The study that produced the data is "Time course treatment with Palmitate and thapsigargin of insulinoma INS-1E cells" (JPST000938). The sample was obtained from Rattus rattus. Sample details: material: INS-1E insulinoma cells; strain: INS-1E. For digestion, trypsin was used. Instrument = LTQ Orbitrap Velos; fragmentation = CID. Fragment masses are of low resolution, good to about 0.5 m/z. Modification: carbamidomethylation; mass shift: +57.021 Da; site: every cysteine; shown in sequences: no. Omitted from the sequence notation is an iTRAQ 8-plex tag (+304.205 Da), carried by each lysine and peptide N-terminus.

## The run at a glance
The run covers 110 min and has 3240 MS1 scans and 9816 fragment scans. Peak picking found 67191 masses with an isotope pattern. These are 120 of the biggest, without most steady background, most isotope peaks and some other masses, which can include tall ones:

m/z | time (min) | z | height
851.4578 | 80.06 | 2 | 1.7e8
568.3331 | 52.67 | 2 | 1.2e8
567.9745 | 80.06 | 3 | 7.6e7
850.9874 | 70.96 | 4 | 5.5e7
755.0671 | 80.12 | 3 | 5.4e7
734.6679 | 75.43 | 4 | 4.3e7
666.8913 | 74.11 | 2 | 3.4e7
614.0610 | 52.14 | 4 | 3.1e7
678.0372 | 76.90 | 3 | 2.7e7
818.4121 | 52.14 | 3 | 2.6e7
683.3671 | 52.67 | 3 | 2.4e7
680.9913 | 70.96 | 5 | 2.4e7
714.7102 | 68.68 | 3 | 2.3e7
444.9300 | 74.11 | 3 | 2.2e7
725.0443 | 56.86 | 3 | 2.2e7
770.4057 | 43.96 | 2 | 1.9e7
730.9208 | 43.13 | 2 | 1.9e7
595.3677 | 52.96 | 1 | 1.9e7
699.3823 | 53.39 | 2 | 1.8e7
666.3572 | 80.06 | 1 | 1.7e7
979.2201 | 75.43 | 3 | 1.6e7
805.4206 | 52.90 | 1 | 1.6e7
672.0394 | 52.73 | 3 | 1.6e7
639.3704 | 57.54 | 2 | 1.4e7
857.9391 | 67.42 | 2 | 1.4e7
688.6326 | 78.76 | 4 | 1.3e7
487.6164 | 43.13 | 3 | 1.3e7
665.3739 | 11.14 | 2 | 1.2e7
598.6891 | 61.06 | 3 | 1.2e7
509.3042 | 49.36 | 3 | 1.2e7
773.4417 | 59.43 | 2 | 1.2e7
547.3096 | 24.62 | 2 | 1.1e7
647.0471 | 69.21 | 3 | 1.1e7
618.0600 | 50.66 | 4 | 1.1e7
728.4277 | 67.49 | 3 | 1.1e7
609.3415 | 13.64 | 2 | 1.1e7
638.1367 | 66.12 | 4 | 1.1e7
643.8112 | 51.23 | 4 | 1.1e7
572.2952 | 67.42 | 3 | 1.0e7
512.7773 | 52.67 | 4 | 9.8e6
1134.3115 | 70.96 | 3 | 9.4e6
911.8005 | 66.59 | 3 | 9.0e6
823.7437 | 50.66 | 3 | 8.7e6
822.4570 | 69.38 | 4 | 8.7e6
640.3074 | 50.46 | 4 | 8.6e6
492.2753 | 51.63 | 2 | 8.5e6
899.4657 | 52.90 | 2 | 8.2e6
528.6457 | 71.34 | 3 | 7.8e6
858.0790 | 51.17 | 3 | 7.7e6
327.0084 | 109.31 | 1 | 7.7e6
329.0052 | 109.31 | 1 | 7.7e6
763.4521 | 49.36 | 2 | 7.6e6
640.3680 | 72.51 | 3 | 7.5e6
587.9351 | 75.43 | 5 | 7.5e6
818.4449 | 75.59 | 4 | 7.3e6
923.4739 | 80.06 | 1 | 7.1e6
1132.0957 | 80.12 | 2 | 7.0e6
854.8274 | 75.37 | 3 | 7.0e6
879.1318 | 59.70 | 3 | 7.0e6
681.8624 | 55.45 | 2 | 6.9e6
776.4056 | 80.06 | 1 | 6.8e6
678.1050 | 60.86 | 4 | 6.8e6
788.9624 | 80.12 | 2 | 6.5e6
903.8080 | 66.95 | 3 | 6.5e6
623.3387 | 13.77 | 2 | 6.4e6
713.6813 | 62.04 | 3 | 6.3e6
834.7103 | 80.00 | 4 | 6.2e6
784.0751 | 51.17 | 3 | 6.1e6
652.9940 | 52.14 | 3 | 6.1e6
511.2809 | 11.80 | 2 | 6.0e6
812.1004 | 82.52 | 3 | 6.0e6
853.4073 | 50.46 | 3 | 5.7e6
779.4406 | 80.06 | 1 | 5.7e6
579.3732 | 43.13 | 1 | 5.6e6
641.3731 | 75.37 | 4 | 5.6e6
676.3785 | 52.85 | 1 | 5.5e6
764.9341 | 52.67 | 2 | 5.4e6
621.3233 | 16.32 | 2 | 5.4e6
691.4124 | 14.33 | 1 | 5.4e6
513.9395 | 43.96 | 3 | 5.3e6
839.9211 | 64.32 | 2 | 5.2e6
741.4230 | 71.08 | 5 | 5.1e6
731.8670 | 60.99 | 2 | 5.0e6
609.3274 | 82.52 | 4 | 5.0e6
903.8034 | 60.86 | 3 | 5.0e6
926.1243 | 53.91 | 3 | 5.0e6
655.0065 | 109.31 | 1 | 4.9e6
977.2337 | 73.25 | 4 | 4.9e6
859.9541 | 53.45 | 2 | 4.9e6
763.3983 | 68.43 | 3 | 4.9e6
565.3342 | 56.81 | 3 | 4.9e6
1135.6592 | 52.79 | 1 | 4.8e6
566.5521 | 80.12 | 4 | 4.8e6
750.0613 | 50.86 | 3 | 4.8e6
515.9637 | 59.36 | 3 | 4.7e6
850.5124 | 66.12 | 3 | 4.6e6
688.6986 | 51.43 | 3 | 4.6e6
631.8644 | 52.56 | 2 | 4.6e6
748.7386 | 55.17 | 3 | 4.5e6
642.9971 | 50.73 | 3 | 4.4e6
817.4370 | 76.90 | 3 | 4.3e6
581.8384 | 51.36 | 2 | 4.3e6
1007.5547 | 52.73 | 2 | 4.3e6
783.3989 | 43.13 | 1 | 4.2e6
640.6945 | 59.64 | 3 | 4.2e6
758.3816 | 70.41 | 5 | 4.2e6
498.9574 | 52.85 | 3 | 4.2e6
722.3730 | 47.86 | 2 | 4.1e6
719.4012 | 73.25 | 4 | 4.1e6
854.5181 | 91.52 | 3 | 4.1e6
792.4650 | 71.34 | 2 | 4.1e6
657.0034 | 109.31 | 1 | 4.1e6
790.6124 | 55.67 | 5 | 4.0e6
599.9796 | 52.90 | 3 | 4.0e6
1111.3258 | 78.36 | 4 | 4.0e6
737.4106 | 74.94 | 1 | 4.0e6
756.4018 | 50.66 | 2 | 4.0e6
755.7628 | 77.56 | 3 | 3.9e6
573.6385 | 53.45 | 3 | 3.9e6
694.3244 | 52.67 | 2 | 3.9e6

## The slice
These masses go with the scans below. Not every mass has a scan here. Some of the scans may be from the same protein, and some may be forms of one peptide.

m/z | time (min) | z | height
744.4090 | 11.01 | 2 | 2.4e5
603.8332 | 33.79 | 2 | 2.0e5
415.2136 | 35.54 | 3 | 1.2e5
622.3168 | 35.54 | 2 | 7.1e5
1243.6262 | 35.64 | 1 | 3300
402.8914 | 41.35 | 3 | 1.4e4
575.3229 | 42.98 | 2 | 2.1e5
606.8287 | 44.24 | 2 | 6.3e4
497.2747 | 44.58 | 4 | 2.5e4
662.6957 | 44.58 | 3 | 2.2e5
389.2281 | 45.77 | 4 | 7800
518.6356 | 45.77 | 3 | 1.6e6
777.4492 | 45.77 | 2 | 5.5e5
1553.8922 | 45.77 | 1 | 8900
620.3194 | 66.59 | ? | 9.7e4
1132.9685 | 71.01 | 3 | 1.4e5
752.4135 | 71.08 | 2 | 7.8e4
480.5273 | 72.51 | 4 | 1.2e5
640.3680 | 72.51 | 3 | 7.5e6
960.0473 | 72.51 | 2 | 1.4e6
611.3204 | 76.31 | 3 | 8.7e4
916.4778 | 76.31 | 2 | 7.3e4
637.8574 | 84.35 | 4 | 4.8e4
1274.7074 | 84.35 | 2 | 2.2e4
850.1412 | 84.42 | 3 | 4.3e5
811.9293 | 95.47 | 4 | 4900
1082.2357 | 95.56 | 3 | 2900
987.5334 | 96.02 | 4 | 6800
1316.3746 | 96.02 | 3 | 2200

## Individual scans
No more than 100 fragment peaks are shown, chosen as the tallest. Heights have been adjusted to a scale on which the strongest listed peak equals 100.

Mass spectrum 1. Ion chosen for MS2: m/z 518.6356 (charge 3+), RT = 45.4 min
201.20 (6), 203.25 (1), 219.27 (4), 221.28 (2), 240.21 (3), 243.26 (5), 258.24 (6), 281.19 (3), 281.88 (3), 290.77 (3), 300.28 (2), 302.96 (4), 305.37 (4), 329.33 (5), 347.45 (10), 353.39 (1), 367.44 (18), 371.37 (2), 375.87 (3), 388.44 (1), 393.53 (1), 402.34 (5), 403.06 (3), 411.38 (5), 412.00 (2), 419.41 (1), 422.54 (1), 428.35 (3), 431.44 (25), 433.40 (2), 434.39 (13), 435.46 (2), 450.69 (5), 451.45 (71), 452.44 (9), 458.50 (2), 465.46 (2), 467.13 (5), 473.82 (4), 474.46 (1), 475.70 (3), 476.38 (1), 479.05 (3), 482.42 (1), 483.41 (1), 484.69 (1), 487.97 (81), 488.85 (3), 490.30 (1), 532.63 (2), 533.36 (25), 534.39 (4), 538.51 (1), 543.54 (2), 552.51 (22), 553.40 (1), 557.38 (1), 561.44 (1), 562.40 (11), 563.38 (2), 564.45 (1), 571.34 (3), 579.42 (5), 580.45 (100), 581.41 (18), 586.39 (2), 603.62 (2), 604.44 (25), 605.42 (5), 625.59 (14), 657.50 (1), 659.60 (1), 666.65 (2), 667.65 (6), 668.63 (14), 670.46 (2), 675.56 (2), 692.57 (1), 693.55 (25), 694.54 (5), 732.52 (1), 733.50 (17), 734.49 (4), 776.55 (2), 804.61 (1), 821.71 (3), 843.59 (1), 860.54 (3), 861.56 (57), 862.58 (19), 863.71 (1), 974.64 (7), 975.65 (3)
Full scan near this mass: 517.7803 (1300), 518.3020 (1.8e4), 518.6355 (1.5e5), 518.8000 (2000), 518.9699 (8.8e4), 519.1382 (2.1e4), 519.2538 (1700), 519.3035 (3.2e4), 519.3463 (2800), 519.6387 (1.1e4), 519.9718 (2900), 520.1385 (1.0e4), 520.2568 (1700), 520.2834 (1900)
Top hit: EVAEQLEK
P(correct): 0.99
Identified fragments:
- y1, 451.45
- y2, 580.45
- y2 2+, 290.77
- y3, 693.55
- y3 2+, 347.45
- y4, 821.71
- y4 2+, 411.38
- b2, 533.36
- b3, 604.44
- b4, 733.50
- b4 2+, 367.44
- b5, 861.56
- b5 2+, 431.44
- b6, 974.64
- b6 2+, 487.97
- b7 2+, 552.51
- y2-H2O, 562.40
- y3-H2O, 675.56
- b1 or y1-NH3, 434.39
- y1 isotope, 452.44
- b2 isotope, 534.39
- y2-H2O isotope, 563.38
- y2 isotope, 581.41
- b3 isotope, 605.42
- y3 isotope, 694.54
- b4 isotope, 734.49
- b5 isotope, 862.58
- b6 isotope, 975.65

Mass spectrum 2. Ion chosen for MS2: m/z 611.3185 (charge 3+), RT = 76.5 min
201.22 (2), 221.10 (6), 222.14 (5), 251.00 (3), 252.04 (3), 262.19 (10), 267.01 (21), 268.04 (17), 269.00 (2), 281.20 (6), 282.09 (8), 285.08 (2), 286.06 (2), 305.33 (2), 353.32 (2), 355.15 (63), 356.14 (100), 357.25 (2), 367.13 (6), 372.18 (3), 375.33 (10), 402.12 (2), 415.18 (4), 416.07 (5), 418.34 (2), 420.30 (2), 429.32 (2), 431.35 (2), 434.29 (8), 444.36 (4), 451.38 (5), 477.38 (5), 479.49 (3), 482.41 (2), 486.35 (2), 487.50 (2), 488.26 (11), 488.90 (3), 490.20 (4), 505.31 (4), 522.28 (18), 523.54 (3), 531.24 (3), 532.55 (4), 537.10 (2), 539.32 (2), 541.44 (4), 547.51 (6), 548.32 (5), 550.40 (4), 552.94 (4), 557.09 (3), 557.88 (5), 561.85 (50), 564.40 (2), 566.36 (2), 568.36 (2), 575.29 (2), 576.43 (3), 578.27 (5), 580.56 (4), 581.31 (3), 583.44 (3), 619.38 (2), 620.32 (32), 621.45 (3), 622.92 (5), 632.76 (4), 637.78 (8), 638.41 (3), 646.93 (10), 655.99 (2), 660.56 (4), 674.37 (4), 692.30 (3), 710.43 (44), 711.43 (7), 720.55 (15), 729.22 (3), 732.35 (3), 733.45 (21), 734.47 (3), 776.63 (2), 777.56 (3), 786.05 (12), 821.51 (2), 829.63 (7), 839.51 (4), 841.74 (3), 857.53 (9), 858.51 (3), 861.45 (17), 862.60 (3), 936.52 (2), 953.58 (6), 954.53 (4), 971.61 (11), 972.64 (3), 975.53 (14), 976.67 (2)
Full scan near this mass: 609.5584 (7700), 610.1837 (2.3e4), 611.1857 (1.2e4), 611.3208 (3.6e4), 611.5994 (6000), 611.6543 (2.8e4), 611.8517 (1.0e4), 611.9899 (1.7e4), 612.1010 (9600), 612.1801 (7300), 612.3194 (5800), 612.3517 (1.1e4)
Top hit: EADIQNFTSFISR
P(correct): 0.99
Identified fragments:
- y2, 262.19
- y3, 375.33
- y4, 522.28
- y6, 710.43
- y6 2+, 356.14
- y7, 857.53
- y8, 971.61
- b1, 434.29
- b3, 620.32
- b4, 733.45
- b5, 861.45
- b6, 975.53
- b6 2+, 488.26
- b7 2+, 561.85
- b11 2+, 786.05
- b9-H2O 2+, 646.93
- b10-H2O 2+, 720.55
- b3 isotope, 621.45
- y6 isotope, 711.43
- b4 isotope, 734.47
- y7 isotope, 858.51
- b5 isotope, 862.60
- y8 isotope, 972.64
- b6 isotope, 976.67

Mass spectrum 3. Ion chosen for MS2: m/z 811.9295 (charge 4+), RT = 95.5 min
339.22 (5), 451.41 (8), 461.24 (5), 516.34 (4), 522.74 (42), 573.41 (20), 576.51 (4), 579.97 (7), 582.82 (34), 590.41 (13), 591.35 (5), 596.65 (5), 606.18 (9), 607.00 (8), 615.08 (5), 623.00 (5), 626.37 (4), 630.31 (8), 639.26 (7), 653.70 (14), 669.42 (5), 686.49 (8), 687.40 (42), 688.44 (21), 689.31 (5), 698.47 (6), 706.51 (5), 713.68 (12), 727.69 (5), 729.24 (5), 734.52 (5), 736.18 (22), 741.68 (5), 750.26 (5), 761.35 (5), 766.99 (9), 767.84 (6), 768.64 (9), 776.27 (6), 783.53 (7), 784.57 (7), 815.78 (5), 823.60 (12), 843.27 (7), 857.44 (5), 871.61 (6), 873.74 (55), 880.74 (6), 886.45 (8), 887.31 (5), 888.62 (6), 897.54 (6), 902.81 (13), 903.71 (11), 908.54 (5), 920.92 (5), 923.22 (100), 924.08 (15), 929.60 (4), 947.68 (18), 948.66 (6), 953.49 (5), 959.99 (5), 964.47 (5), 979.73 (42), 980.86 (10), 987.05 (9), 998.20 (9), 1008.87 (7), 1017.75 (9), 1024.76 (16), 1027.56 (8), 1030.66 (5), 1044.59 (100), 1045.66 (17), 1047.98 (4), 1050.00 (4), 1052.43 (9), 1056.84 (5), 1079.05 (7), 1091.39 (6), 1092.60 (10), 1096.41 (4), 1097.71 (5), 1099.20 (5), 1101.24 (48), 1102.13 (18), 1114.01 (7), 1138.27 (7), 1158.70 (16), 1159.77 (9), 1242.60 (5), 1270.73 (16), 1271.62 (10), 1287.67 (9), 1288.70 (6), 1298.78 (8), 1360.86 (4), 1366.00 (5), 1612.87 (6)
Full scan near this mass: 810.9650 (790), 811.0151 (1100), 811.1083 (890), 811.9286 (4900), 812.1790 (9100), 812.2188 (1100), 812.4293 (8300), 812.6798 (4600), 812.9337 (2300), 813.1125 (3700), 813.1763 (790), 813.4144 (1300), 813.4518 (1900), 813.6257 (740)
Top hit: LGDPAEYAHLVQM[+15.9949]VIENPFLNGEVIR
P(correct): 0.99
Identified fragments:
- y4, 516.34
- y5, 573.41
- y8, 947.68
- y9, 1044.59
- y9 2+, 522.74
- y10, 1158.70
- y11, 1287.67
- b3, 590.41
- b10 2+, 686.49
- b11 2+, 736.18
- b13 2+, 873.74
- b14 2+, 923.22
- b15 2+, 979.73
- b17 2+, 1101.24
- y7-NH3, 783.53
- y8-H2O, 929.60
- y9-NH3, 1027.56
- y6 or b4, 687.40
- b3 isotope, 591.35
- y8 isotope, 948.66
- y9 isotope, 1045.66
- y10 isotope, 1159.77
- y11 isotope, 1288.70

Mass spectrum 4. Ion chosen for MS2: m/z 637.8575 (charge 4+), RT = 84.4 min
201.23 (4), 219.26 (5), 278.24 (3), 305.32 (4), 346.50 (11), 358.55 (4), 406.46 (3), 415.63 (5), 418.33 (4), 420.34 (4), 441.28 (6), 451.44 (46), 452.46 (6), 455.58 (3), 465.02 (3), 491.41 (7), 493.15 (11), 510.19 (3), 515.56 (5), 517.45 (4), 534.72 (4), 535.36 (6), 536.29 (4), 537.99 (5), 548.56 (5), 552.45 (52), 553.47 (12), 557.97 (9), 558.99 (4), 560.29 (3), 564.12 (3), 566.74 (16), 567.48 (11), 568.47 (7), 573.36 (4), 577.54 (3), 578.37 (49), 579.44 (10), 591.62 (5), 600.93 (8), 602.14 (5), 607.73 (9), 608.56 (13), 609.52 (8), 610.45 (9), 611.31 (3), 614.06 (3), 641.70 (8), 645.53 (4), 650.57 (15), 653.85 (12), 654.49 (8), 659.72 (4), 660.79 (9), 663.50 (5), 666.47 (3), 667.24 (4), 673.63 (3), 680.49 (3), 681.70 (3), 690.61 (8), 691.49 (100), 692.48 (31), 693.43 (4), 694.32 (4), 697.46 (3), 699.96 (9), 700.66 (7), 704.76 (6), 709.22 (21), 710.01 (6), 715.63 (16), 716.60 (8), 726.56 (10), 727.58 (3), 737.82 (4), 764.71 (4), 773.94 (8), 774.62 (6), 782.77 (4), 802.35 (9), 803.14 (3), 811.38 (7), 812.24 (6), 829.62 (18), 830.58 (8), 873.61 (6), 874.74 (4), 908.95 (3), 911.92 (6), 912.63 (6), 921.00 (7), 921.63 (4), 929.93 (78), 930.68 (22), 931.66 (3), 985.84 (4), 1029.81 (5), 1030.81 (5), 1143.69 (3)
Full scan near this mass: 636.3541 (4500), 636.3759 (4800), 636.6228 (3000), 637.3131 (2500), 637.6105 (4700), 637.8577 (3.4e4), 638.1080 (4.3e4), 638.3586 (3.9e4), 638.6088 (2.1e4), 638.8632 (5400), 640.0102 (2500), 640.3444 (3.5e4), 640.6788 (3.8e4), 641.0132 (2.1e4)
Top hit: DSAIPTLESVVFGVNYTK
P(correct): 0.99
Identified fragments:
- y1, 451.44
- y2, 552.45
- y3, 715.63
- y4, 829.62
- y14 2+, 929.93
- b1, 420.34
- b3, 578.37
- b4, 691.49
- b4 2+, 346.50
- b11 2+, 709.22
- b9-H2O 2+, 600.93
- b10-H2O 2+, 650.57
- b11-H2O 2+, 699.96
- y1 isotope, 452.46
- y2 isotope, 553.47
- b3 isotope, 579.44
- b4 isotope, 692.48
- y3 isotope, 716.60

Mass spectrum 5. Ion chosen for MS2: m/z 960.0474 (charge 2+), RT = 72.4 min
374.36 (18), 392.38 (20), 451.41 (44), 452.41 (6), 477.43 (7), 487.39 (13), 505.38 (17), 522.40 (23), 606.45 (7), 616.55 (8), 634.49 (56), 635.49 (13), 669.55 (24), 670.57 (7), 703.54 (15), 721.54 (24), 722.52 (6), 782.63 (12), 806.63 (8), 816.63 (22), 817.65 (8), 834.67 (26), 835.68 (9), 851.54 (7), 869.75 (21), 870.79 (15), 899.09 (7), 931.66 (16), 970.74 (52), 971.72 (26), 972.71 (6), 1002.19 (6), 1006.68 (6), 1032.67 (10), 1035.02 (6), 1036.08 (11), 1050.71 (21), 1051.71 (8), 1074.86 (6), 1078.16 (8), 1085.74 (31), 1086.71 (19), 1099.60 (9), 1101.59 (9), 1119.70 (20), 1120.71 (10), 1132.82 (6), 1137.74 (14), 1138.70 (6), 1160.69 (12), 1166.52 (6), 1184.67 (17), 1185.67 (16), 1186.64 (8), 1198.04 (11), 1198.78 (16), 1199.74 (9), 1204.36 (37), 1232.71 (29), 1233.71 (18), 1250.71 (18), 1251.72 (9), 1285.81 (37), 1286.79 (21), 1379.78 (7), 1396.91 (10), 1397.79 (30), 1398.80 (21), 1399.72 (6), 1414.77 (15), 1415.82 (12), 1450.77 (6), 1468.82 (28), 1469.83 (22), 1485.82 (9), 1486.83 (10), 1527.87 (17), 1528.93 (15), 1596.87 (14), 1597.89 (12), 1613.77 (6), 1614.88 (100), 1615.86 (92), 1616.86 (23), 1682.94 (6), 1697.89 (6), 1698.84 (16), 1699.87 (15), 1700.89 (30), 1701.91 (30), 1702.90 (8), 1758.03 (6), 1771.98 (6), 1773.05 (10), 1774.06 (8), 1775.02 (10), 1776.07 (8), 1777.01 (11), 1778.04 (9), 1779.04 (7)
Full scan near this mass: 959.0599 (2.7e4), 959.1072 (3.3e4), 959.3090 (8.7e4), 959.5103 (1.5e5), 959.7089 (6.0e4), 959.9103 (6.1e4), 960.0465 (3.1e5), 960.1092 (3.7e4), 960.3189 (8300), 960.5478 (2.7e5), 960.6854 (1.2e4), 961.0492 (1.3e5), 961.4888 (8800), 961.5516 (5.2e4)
Top hit: SLESLDTSLFAK
P(correct): 0.99
Identified fragments:
- y1, 451.41
- y2, 522.40
- y3, 669.55
- y4, 782.63
- y5, 869.75
- y6, 970.74
- y7, 1085.74
- y8, 1198.78
- y9, 1285.81
- y10, 1414.77
- y11, 1527.87
- b1, 392.38
- b2, 505.38
- b3, 634.49
- b4, 721.54
- b5, 834.67
- b7, 1050.71
- b8, 1137.74
- b9, 1250.71
- b10, 1397.79
- b11, 1468.82
- y5-H2O, 851.54
- y10-H2O, 1396.91
- b2-H2O, 487.39
- b3-H2O, 616.55
- b4-H2O, 703.54
- b5-H2O, 816.63
- b6-H2O, 931.66
- b7-H2O, 1032.67
- b8-H2O, 1119.70
- b9-H2O, 1232.71
- b10-H2O, 1379.78
- b11-H2O, 1450.77
- a2, 477.43
- a3, 606.45
- a5, 806.63
- y1 isotope, 452.41
- b3 isotope, 635.49
- y3 isotope, 670.57
- b4 isotope, 722.52
- b5-H2O isotope, 817.65
- b5 isotope, 835.68
- y5 isotope, 870.79
- y6 isotope, 971.72
- b7 isotope, 1051.71
- y7 isotope, 1086.71
- b8-H2O isotope, 1120.71
- b8 isotope, 1138.70
- y8 isotope, 1199.74
- b9-H2O isotope, 1233.71
- b9 isotope, 1251.72
- y9 isotope, 1286.79
- b10 isotope, 1398.80
- y10 isotope, 1415.82
- b11 isotope, 1469.83
- y11 isotope, 1528.93

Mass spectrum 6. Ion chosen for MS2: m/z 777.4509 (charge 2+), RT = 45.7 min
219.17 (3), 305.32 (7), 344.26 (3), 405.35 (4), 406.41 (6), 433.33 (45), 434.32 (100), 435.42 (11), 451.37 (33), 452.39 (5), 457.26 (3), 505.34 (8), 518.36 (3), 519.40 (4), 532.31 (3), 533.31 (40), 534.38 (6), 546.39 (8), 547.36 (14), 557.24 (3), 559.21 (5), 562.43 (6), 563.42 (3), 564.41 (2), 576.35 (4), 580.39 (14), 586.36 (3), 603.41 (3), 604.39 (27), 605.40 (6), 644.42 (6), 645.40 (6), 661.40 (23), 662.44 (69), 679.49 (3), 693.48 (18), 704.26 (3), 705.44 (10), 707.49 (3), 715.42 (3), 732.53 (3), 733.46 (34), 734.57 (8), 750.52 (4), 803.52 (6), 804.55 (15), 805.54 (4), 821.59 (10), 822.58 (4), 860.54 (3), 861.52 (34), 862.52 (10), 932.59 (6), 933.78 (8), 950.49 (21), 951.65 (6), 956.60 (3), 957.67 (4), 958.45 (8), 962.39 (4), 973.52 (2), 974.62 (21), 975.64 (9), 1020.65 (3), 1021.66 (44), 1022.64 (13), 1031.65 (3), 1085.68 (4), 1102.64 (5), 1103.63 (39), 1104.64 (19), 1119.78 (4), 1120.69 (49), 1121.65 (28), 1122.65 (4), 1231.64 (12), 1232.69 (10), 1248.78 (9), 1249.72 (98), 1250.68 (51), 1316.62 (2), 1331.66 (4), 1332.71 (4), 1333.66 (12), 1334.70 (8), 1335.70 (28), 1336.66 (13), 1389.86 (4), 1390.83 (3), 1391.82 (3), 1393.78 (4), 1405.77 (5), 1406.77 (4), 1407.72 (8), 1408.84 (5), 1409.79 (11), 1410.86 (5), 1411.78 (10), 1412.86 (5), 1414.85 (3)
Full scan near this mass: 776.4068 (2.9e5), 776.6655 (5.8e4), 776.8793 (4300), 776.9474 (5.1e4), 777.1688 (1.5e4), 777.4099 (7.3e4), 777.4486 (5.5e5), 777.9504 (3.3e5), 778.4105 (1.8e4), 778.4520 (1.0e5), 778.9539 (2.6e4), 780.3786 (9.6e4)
The same neutral mass as scan 1, in a different charge state and at about the same time. Shared peaks include scan 1's b3, b4, b5, b6, y1, y2, y3 and y4.
Top hit: EVAEQLEK
P(correct): 0.99
Identified fragments:
- y1, 451.37
- y2, 580.39
- y3, 693.48
- y4, 821.59
- y5, 950.49
- y6, 1021.66
- y7, 1120.69
- b1, 434.32
- b2, 533.31
- b3, 604.39
- b4, 733.46
- b5, 861.52
- b6, 974.62
- b7, 1103.63
- y1-H2O, 433.33
- y2-H2O, 562.43
- y4-H2O, 803.52
- y4-NH3, 804.55
- y5-H2O, 932.59
- y7-H2O, 1102.64
- b3-H2O, 586.36
- b4-H2O, 715.42
- b6-H2O, 956.60
- b7-H2O, 1085.68
- a1, 406.41
- a2, 505.34
- a3, 576.35
- a4, 705.44
- b1 isotope, 435.42
- y1 isotope, 452.39
- b2 isotope, 534.38
- b3 isotope, 605.40
- b4 isotope, 734.57
- y4-NH3 isotope, 805.54
- y4 isotope, 822.58
- b5 isotope, 862.52
- y5 isotope, 951.65
- b6 isotope, 975.64
- y6 isotope, 1022.64
- b7 isotope, 1104.64
- y7 isotope, 1121.65

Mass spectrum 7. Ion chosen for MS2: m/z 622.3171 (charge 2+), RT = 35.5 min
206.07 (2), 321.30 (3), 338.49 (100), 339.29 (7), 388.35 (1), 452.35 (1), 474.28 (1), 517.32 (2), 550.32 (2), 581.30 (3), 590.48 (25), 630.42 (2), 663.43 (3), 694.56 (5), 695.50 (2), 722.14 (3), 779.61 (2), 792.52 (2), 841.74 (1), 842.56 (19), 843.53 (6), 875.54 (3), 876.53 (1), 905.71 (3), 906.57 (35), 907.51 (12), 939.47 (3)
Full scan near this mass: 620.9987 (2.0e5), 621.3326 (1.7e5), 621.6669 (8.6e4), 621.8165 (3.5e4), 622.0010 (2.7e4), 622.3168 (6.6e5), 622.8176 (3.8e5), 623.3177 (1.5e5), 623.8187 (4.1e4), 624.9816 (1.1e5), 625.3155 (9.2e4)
Top hit: M[+15.9949]ELPDYR
P(correct): 0.98
Identified fragments:
- y2, 338.49
- y5, 663.43
- b1, 452.35
- b2, 581.30
- b3, 694.56
- b5, 906.57
- y2-NH3, 321.30
- b3 isotope, 695.50
- b5 isotope, 907.51

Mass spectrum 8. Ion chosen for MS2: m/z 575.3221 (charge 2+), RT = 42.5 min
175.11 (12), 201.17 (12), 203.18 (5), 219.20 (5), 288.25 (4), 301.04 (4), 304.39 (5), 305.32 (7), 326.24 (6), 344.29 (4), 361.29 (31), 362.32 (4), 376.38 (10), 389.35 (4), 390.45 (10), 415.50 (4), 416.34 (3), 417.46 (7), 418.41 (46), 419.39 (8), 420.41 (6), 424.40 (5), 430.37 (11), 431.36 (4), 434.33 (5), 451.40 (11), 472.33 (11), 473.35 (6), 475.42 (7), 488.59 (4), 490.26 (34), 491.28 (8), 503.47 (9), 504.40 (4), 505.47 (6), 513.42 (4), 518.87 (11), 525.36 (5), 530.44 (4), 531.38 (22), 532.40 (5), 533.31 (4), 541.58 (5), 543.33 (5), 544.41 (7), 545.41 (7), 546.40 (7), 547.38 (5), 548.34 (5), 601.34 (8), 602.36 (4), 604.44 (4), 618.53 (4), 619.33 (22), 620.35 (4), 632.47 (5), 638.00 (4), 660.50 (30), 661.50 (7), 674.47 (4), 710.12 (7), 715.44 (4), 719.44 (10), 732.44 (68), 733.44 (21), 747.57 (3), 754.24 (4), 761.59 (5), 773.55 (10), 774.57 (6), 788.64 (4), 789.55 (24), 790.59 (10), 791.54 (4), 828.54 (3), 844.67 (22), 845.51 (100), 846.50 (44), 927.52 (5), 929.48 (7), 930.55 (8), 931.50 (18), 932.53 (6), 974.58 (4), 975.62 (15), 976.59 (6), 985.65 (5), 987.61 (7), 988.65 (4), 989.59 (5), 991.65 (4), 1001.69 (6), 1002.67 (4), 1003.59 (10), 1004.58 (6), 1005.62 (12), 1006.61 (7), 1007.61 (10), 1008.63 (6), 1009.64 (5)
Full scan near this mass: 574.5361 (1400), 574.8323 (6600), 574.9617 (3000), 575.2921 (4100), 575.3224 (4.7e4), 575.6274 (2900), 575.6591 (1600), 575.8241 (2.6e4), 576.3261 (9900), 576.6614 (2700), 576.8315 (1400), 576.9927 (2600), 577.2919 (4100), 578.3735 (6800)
Top hit: LLEEGER
P(correct): 0.99
Identified fragments:
- y1, 175.11
- y3, 361.29
- y4, 490.26
- y5, 619.33
- y6, 732.44
- b1, 418.41
- b2, 531.38
- b3, 660.50
- b4, 789.55
- b6, 975.62
- y4-H2O, 472.33
- y5-H2O, 601.34
- y6-NH3, 715.44
- b2-H2O, 513.42
- b5-H2O, 828.54
- a1, 390.45
- a2, 503.47
- a3, 632.47
- y3 isotope, 362.32
- b1 isotope, 419.39
- y4 isotope, 491.28
- b2 isotope, 532.40
- y5 isotope, 620.35
- b3 isotope, 661.50
- y6 isotope, 733.44
- b4 isotope, 790.59
- b6 isotope, 976.59

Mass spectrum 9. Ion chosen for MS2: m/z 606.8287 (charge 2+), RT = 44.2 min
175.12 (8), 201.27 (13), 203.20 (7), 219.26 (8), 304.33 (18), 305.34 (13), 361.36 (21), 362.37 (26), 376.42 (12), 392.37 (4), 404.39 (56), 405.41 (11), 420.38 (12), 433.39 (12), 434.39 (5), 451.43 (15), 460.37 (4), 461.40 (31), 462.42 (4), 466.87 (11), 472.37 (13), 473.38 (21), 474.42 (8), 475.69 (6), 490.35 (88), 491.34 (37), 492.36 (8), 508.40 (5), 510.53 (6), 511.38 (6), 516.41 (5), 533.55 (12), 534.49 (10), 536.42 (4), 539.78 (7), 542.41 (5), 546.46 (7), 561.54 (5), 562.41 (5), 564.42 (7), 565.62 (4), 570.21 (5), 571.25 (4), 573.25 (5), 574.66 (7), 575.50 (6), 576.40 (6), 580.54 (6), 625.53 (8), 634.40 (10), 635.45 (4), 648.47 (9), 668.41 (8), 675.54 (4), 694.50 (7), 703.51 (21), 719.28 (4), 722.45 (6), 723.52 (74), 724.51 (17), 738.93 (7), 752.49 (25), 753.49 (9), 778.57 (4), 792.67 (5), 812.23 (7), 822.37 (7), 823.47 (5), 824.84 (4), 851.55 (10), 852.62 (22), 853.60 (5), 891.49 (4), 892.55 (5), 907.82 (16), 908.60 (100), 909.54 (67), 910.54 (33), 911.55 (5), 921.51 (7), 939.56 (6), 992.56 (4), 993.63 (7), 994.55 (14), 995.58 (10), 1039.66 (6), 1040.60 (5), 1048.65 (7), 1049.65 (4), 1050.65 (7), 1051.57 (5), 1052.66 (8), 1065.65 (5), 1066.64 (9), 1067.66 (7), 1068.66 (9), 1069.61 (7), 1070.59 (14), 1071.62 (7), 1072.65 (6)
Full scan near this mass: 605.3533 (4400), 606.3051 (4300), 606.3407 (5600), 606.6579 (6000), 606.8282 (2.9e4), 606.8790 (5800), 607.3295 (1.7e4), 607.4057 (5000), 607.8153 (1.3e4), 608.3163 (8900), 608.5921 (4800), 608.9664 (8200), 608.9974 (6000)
Top hit: GVFDESVR
P(correct): 0.95
Identified fragments:
- y1, 175.12
- y3, 361.36
- y4, 490.35
- y6, 752.49
- y7, 851.55
- b1, 362.37
- b2, 461.40
- b4, 723.52
- b5, 852.62
- b6, 939.56
- y4-H2O, 472.37
- y4-NH3, 473.38
- b6-H2O, 921.51
- a2, 433.39
- a3, 580.54
- b2 isotope, 462.42
- y4-NH3 isotope, 474.42
- y4 isotope, 491.34
- b4 isotope, 724.51
- y6 isotope, 753.49
- b5 isotope, 853.60

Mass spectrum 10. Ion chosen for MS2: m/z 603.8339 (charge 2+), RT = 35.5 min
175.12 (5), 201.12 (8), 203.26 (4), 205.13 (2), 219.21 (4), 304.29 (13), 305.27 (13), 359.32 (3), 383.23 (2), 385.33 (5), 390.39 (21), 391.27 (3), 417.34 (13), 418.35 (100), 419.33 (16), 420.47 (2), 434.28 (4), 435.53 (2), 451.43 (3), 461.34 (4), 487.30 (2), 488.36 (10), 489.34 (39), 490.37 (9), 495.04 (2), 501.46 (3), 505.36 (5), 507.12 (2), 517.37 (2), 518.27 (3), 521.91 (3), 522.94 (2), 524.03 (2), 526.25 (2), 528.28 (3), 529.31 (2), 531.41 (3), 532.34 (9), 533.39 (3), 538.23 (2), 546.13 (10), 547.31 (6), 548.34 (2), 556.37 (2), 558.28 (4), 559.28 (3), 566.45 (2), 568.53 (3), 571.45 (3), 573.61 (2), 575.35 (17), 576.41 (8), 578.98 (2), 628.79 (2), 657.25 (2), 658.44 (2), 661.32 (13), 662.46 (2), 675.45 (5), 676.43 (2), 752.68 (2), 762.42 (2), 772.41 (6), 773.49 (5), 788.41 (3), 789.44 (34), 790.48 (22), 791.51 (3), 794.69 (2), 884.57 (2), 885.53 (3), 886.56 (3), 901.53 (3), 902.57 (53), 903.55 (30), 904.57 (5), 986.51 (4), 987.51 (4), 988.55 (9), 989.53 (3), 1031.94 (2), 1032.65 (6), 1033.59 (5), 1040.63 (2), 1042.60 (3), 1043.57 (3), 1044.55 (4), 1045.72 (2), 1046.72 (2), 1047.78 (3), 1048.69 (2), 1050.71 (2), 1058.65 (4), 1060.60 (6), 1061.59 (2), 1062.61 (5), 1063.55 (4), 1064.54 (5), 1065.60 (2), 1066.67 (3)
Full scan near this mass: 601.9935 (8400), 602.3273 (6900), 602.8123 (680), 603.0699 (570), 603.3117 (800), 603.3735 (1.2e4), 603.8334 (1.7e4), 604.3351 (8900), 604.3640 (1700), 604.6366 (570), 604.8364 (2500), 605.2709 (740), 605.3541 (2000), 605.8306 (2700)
Top hit: INEEIER
P(correct): 0.65
Lower-ranked matches: LNEELER, probability 0.30
Identified fragments (best match):
- y1, 175.12
- y2, 304.29
- y3, 417.34
- y5, 675.45
- y6, 789.44
- b1, 418.35
- b2, 532.34
- b3, 661.32
- b4, 790.48
- b6, 1032.65
- b5-H2O, 885.53
- b5-NH3, 886.56
- a1, 390.39
- b1 isotope, 419.33
- b2 isotope, 533.39
- b3 isotope, 662.46
- y5 isotope, 676.43
- b4 isotope, 791.51

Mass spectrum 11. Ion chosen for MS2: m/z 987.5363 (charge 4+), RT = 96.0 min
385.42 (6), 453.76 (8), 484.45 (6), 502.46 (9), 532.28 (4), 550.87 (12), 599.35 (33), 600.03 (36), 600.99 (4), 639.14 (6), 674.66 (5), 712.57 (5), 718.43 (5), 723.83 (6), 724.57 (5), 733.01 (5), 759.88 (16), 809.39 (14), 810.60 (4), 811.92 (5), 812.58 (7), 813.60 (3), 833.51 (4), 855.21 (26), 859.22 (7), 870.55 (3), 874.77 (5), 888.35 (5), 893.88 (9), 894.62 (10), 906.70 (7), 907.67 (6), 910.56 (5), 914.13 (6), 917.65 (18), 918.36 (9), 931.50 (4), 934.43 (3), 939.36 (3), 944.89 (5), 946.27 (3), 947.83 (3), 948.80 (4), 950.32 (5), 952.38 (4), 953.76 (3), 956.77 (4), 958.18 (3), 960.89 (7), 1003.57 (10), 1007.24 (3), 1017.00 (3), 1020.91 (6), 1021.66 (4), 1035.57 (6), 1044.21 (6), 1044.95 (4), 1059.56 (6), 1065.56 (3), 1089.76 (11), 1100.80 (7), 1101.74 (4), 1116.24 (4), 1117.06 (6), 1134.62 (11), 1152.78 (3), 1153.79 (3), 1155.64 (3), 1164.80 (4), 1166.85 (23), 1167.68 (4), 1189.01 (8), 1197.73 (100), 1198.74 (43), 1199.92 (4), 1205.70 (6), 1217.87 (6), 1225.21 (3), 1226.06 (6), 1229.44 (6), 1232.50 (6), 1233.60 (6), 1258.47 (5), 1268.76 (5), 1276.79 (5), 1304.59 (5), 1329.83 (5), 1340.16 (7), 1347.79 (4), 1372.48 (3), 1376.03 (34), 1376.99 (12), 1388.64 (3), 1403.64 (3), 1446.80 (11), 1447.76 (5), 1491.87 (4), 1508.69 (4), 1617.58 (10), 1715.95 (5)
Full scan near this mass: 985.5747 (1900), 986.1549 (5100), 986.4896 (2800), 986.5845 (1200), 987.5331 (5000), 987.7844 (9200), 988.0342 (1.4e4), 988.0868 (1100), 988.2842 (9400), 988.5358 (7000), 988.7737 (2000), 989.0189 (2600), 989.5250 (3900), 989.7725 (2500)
Top hit: GSSGASVAAAAAAAVAVVESM[+15.9949]VTATEVAPPPPPVEVPIR
P(correct): 0.90
Identified fragments:
- y4, 484.45
- y6, 712.57
- y7, 809.39
- y9, 1003.57
- y9 2+, 502.46
- y10, 1100.80
- y10 2+, 550.87
- y11, 1197.73
- y11 2+, 599.35
- y12, 1268.76
- b11, 1134.62
- b12, 1205.70
- b13, 1276.79
- b14, 1347.79
- b15, 1446.80
- b16 2+, 759.88
- b18, 1715.95
- b22 2+, 1089.76
- b27 2+, 1340.16
- b28 2+, 1376.03
- b24-H2O 2+, 1166.85
- y10 isotope, 1101.74
- y11 isotope, 1198.74
- b15 isotope, 1447.76

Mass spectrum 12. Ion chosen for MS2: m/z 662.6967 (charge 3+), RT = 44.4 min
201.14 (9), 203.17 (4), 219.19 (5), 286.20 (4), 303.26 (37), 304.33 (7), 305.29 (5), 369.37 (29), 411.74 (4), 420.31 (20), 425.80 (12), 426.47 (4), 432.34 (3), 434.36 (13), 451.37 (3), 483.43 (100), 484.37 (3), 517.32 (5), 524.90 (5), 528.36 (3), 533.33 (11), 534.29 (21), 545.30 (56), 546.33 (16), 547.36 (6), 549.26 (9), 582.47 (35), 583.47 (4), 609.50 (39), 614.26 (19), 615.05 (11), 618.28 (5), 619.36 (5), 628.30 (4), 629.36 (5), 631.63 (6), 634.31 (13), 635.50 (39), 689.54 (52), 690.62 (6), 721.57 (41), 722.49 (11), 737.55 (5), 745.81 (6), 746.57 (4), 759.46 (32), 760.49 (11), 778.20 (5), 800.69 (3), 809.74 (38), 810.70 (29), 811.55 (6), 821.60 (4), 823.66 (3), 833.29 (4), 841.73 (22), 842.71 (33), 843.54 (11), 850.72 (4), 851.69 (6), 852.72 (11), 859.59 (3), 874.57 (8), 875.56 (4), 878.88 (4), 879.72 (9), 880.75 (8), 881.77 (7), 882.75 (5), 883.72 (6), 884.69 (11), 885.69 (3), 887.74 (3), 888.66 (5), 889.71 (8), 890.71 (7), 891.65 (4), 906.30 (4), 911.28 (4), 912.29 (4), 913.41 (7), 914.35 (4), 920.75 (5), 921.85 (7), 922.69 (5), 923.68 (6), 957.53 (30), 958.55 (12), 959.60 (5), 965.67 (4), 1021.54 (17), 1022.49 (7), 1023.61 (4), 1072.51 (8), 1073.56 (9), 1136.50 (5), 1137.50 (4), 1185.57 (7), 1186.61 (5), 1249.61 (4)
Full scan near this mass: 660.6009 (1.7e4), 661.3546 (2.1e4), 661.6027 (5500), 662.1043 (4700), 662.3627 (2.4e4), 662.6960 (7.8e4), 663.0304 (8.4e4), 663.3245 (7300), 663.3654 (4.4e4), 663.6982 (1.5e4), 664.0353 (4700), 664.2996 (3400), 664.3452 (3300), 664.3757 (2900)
Top hit: KIDM[+15.9949]DVDIEQR
P(correct): 0.99
Identified fragments:
- y2, 303.26
- y3, 432.34
- y4, 545.30
- y6, 759.46
- y7, 874.57
- y8, 1021.54
- y9, 1136.50
- y10, 1249.61
- b1, 737.55
- b1 2+, 369.37
- b2, 850.72
- b2 2+, 425.80
- b3, 965.67
- b3 2+, 483.43
- b5 2+, 614.26
- b7 2+, 721.57
- b9 2+, 842.71
- y4 isotope, 546.33
- y6 isotope, 760.49
- y7 isotope, 875.56
- y8 isotope, 1022.49
- y9 isotope, 1137.50

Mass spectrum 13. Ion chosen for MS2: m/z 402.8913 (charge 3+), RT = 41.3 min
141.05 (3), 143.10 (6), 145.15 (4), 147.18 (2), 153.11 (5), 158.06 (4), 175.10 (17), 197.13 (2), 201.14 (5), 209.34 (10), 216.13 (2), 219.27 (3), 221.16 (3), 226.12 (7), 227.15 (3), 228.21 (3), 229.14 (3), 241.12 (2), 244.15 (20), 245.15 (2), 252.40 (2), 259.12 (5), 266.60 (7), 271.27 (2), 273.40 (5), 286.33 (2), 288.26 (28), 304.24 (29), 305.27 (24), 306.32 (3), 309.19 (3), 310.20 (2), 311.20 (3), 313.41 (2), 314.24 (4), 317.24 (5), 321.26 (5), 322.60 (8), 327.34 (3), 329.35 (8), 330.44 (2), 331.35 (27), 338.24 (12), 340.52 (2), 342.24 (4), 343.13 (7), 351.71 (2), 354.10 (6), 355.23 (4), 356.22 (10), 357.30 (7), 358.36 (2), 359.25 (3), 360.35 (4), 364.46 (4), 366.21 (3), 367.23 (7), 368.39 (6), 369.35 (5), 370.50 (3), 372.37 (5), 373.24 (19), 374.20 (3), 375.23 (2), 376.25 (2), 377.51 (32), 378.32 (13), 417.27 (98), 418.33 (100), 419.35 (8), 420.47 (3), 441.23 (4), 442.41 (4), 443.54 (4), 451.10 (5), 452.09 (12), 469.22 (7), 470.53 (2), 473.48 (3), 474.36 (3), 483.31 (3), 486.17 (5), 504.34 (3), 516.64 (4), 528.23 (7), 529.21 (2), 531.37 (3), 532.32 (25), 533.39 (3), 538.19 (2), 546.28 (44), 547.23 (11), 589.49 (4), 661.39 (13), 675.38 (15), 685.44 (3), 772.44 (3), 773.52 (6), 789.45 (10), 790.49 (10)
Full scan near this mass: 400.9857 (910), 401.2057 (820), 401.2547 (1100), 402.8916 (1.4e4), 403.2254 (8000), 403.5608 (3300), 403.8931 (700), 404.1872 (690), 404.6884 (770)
Top hit: INEEIER
P(correct): 0.65
Lower-ranked matches: LNEELER, probability 0.30
Identified fragments (best match):
- y1, 175.10
- y2, 304.24
- y3, 417.27
- y3 2+, 209.34
- y4, 546.28
- y5, 675.38
- y5 2+, 338.24
- y6, 789.45
- b1, 418.33
- b2, 532.32
- b3, 661.39
- b3 2+, 331.35
- a2, 504.34
- b1 isotope, 419.35
- b2 isotope, 533.39
- y4 isotope, 547.23

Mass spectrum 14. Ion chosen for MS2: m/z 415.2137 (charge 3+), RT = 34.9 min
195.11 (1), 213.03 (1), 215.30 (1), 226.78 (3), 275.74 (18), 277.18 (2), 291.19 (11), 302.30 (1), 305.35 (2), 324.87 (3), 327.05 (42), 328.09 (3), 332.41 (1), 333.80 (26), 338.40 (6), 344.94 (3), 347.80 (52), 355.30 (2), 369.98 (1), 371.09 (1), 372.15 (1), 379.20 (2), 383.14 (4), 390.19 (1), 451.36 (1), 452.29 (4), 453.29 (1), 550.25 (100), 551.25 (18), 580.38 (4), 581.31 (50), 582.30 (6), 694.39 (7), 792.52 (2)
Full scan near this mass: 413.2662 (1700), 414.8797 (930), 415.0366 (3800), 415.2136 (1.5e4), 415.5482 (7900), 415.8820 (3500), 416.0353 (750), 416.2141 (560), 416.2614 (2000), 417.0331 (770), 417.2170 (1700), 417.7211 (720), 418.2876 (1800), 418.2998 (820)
The same neutral mass as scan 7, at another charge. Shared peaks include scan 7's b1, b2, b3 and y2.
Top hit: M[+15.9949]ELPDYR
P(correct): 0.99
Identified fragments:
- y2, 338.40
- y4, 550.25
- y4 2+, 275.74
- b1, 452.29
- b2, 581.31
- b2 2+, 291.19
- b3, 694.39
- b3 2+, 347.80
- y4 isotope, 551.25
- b2 isotope, 582.30

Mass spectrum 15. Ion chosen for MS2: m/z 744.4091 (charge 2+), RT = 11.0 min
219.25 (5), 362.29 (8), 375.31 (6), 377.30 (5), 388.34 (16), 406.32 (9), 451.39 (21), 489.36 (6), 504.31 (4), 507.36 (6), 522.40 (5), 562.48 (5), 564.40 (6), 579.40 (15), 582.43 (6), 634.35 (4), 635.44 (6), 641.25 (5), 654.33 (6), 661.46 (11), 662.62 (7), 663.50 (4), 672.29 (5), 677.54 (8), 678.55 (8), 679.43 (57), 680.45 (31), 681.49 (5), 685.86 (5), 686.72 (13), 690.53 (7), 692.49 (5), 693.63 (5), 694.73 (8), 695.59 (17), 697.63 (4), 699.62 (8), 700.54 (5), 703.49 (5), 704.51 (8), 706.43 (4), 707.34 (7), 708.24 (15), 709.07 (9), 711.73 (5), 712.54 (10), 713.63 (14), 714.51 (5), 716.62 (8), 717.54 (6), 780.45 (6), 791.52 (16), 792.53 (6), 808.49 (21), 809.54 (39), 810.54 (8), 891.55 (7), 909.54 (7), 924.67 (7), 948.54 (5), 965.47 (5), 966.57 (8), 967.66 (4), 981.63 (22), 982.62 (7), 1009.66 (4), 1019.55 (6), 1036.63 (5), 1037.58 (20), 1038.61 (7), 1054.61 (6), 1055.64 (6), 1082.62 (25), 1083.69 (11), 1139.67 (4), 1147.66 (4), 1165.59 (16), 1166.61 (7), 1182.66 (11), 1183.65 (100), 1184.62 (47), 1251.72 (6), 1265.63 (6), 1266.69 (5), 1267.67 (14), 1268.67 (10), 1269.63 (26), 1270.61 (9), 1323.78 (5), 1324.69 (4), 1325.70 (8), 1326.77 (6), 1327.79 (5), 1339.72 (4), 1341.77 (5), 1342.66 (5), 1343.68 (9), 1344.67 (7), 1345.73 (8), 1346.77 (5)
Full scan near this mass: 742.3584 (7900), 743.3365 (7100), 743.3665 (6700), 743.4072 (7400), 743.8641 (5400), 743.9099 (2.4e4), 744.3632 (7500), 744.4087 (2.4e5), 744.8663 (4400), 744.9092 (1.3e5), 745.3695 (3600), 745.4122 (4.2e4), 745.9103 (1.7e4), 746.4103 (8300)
Top hit: TTGDETGAK
P(correct): 0.99
Identified fragments:
- y1, 451.39
- y2, 522.40
- y3, 579.40
- y4, 680.45
- y5, 809.54
- y7, 981.63
- y8, 1082.62
- b1, 406.32
- b2, 507.36
- b3, 564.40
- b4, 679.43
- b5, 808.49
- b6, 909.54
- b7, 966.57
- b8, 1037.58
- y3-NH3, 562.48
- y5-H2O, 791.52
- b2-H2O, 489.36
- b4-H2O, 661.46
- b6-H2O, 891.55
- b7-H2O, 948.54
- b8-H2O, 1019.55
- a5, 780.45
- y4 isotope, 681.49
- y5 isotope, 810.54
- b7 isotope, 967.66
- y7 isotope, 982.62
- b8 isotope, 1038.61
- y8 isotope, 1083.69

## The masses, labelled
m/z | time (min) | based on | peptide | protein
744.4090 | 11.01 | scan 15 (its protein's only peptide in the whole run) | TTGDETGAK | Rps3a (rests on one peptide)
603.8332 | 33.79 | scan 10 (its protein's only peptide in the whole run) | INEEIER (I or L uncertain) | Cul3 (or a close relative) (rests on one peptide)
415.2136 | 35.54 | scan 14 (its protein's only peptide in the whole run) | M[+15.9949]ELPDYR | Ndufb3 (rests on one peptide)
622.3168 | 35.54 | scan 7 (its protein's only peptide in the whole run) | M[+15.9949]ELPDYR | Ndufb3 (rests on one peptide)
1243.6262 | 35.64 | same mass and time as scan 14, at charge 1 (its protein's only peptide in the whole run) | M[+15.9949]ELPDYR | Ndufb3 (rests on one peptide)
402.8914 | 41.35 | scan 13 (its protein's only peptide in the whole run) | INEEIER (I or L uncertain) | Cul3 (or a close relative) (rests on one peptide)
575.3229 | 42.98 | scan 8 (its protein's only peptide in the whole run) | LLEEGER | Gcc1 (rests on one peptide)
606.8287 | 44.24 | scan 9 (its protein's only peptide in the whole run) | GVFDESVR | Ints5 (rests on one peptide)
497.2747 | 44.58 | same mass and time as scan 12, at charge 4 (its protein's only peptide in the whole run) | KIDM[+15.9949]DVDIEQR | Dsg2 (rests on one peptide)
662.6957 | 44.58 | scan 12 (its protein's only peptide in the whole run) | KIDM[+15.9949]DVDIEQR | Dsg2 (rests on one peptide)
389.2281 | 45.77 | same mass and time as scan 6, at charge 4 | EVAEQLEK | Dolichol-phosphate mannosyltransferase subunit 1 (A6JXN6)
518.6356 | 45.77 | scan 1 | EVAEQLEK | Dolichol-phosphate mannosyltransferase subunit 1 (A6JXN6)
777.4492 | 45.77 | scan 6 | EVAEQLEK | Dolichol-phosphate mannosyltransferase subunit 1 (A6JXN6)
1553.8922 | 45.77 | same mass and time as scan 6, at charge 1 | EVAEQLEK | Dolichol-phosphate mannosyltransferase subunit 1 (A6JXN6)
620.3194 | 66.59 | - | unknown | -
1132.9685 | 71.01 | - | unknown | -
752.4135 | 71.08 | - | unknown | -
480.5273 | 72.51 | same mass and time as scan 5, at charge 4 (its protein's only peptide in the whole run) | SLESLDTSLFAK | Sf3a3 (rests on one peptide)
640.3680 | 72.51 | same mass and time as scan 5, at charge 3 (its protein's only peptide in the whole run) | SLESLDTSLFAK | Sf3a3 (rests on one peptide)
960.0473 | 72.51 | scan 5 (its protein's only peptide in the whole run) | SLESLDTSLFAK | Sf3a3 (rests on one peptide)
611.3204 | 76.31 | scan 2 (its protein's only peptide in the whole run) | EADIQNFTSFISR | Eci1 (rests on one peptide)
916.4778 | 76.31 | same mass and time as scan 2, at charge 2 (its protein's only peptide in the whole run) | EADIQNFTSFISR | Eci1 (rests on one peptide)
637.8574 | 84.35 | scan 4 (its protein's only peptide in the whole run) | DSAIPTLESVVFGVNYTK | Fam135a (rests on one peptide)
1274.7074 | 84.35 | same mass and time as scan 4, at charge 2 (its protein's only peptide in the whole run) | DSAIPTLESVVFGVNYTK | Fam135a (rests on one peptide)
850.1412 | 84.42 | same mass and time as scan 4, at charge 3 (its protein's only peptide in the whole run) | DSAIPTLESVVFGVNYTK | Fam135a (rests on one peptide)
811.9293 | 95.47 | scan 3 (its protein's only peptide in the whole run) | LGDPAEYAHLVQM[+15.9949]VIENPFLNGEVIR | Hsd17b10 (rests on one peptide)
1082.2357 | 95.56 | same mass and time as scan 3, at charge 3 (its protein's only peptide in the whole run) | LGDPAEYAHLVQM[+15.9949]VIENPFLNGEVIR | Hsd17b10 (rests on one peptide)
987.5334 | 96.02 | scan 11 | GSSGASVAAAAAAAVAVVESM[+15.9949]VTATEVAPPPPPVEVPIR | Chd4
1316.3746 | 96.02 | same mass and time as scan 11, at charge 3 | GSSGASVAAAAAAAVAVVESM[+15.9949]VTATEVAPPPPPVEVPIR | Chd4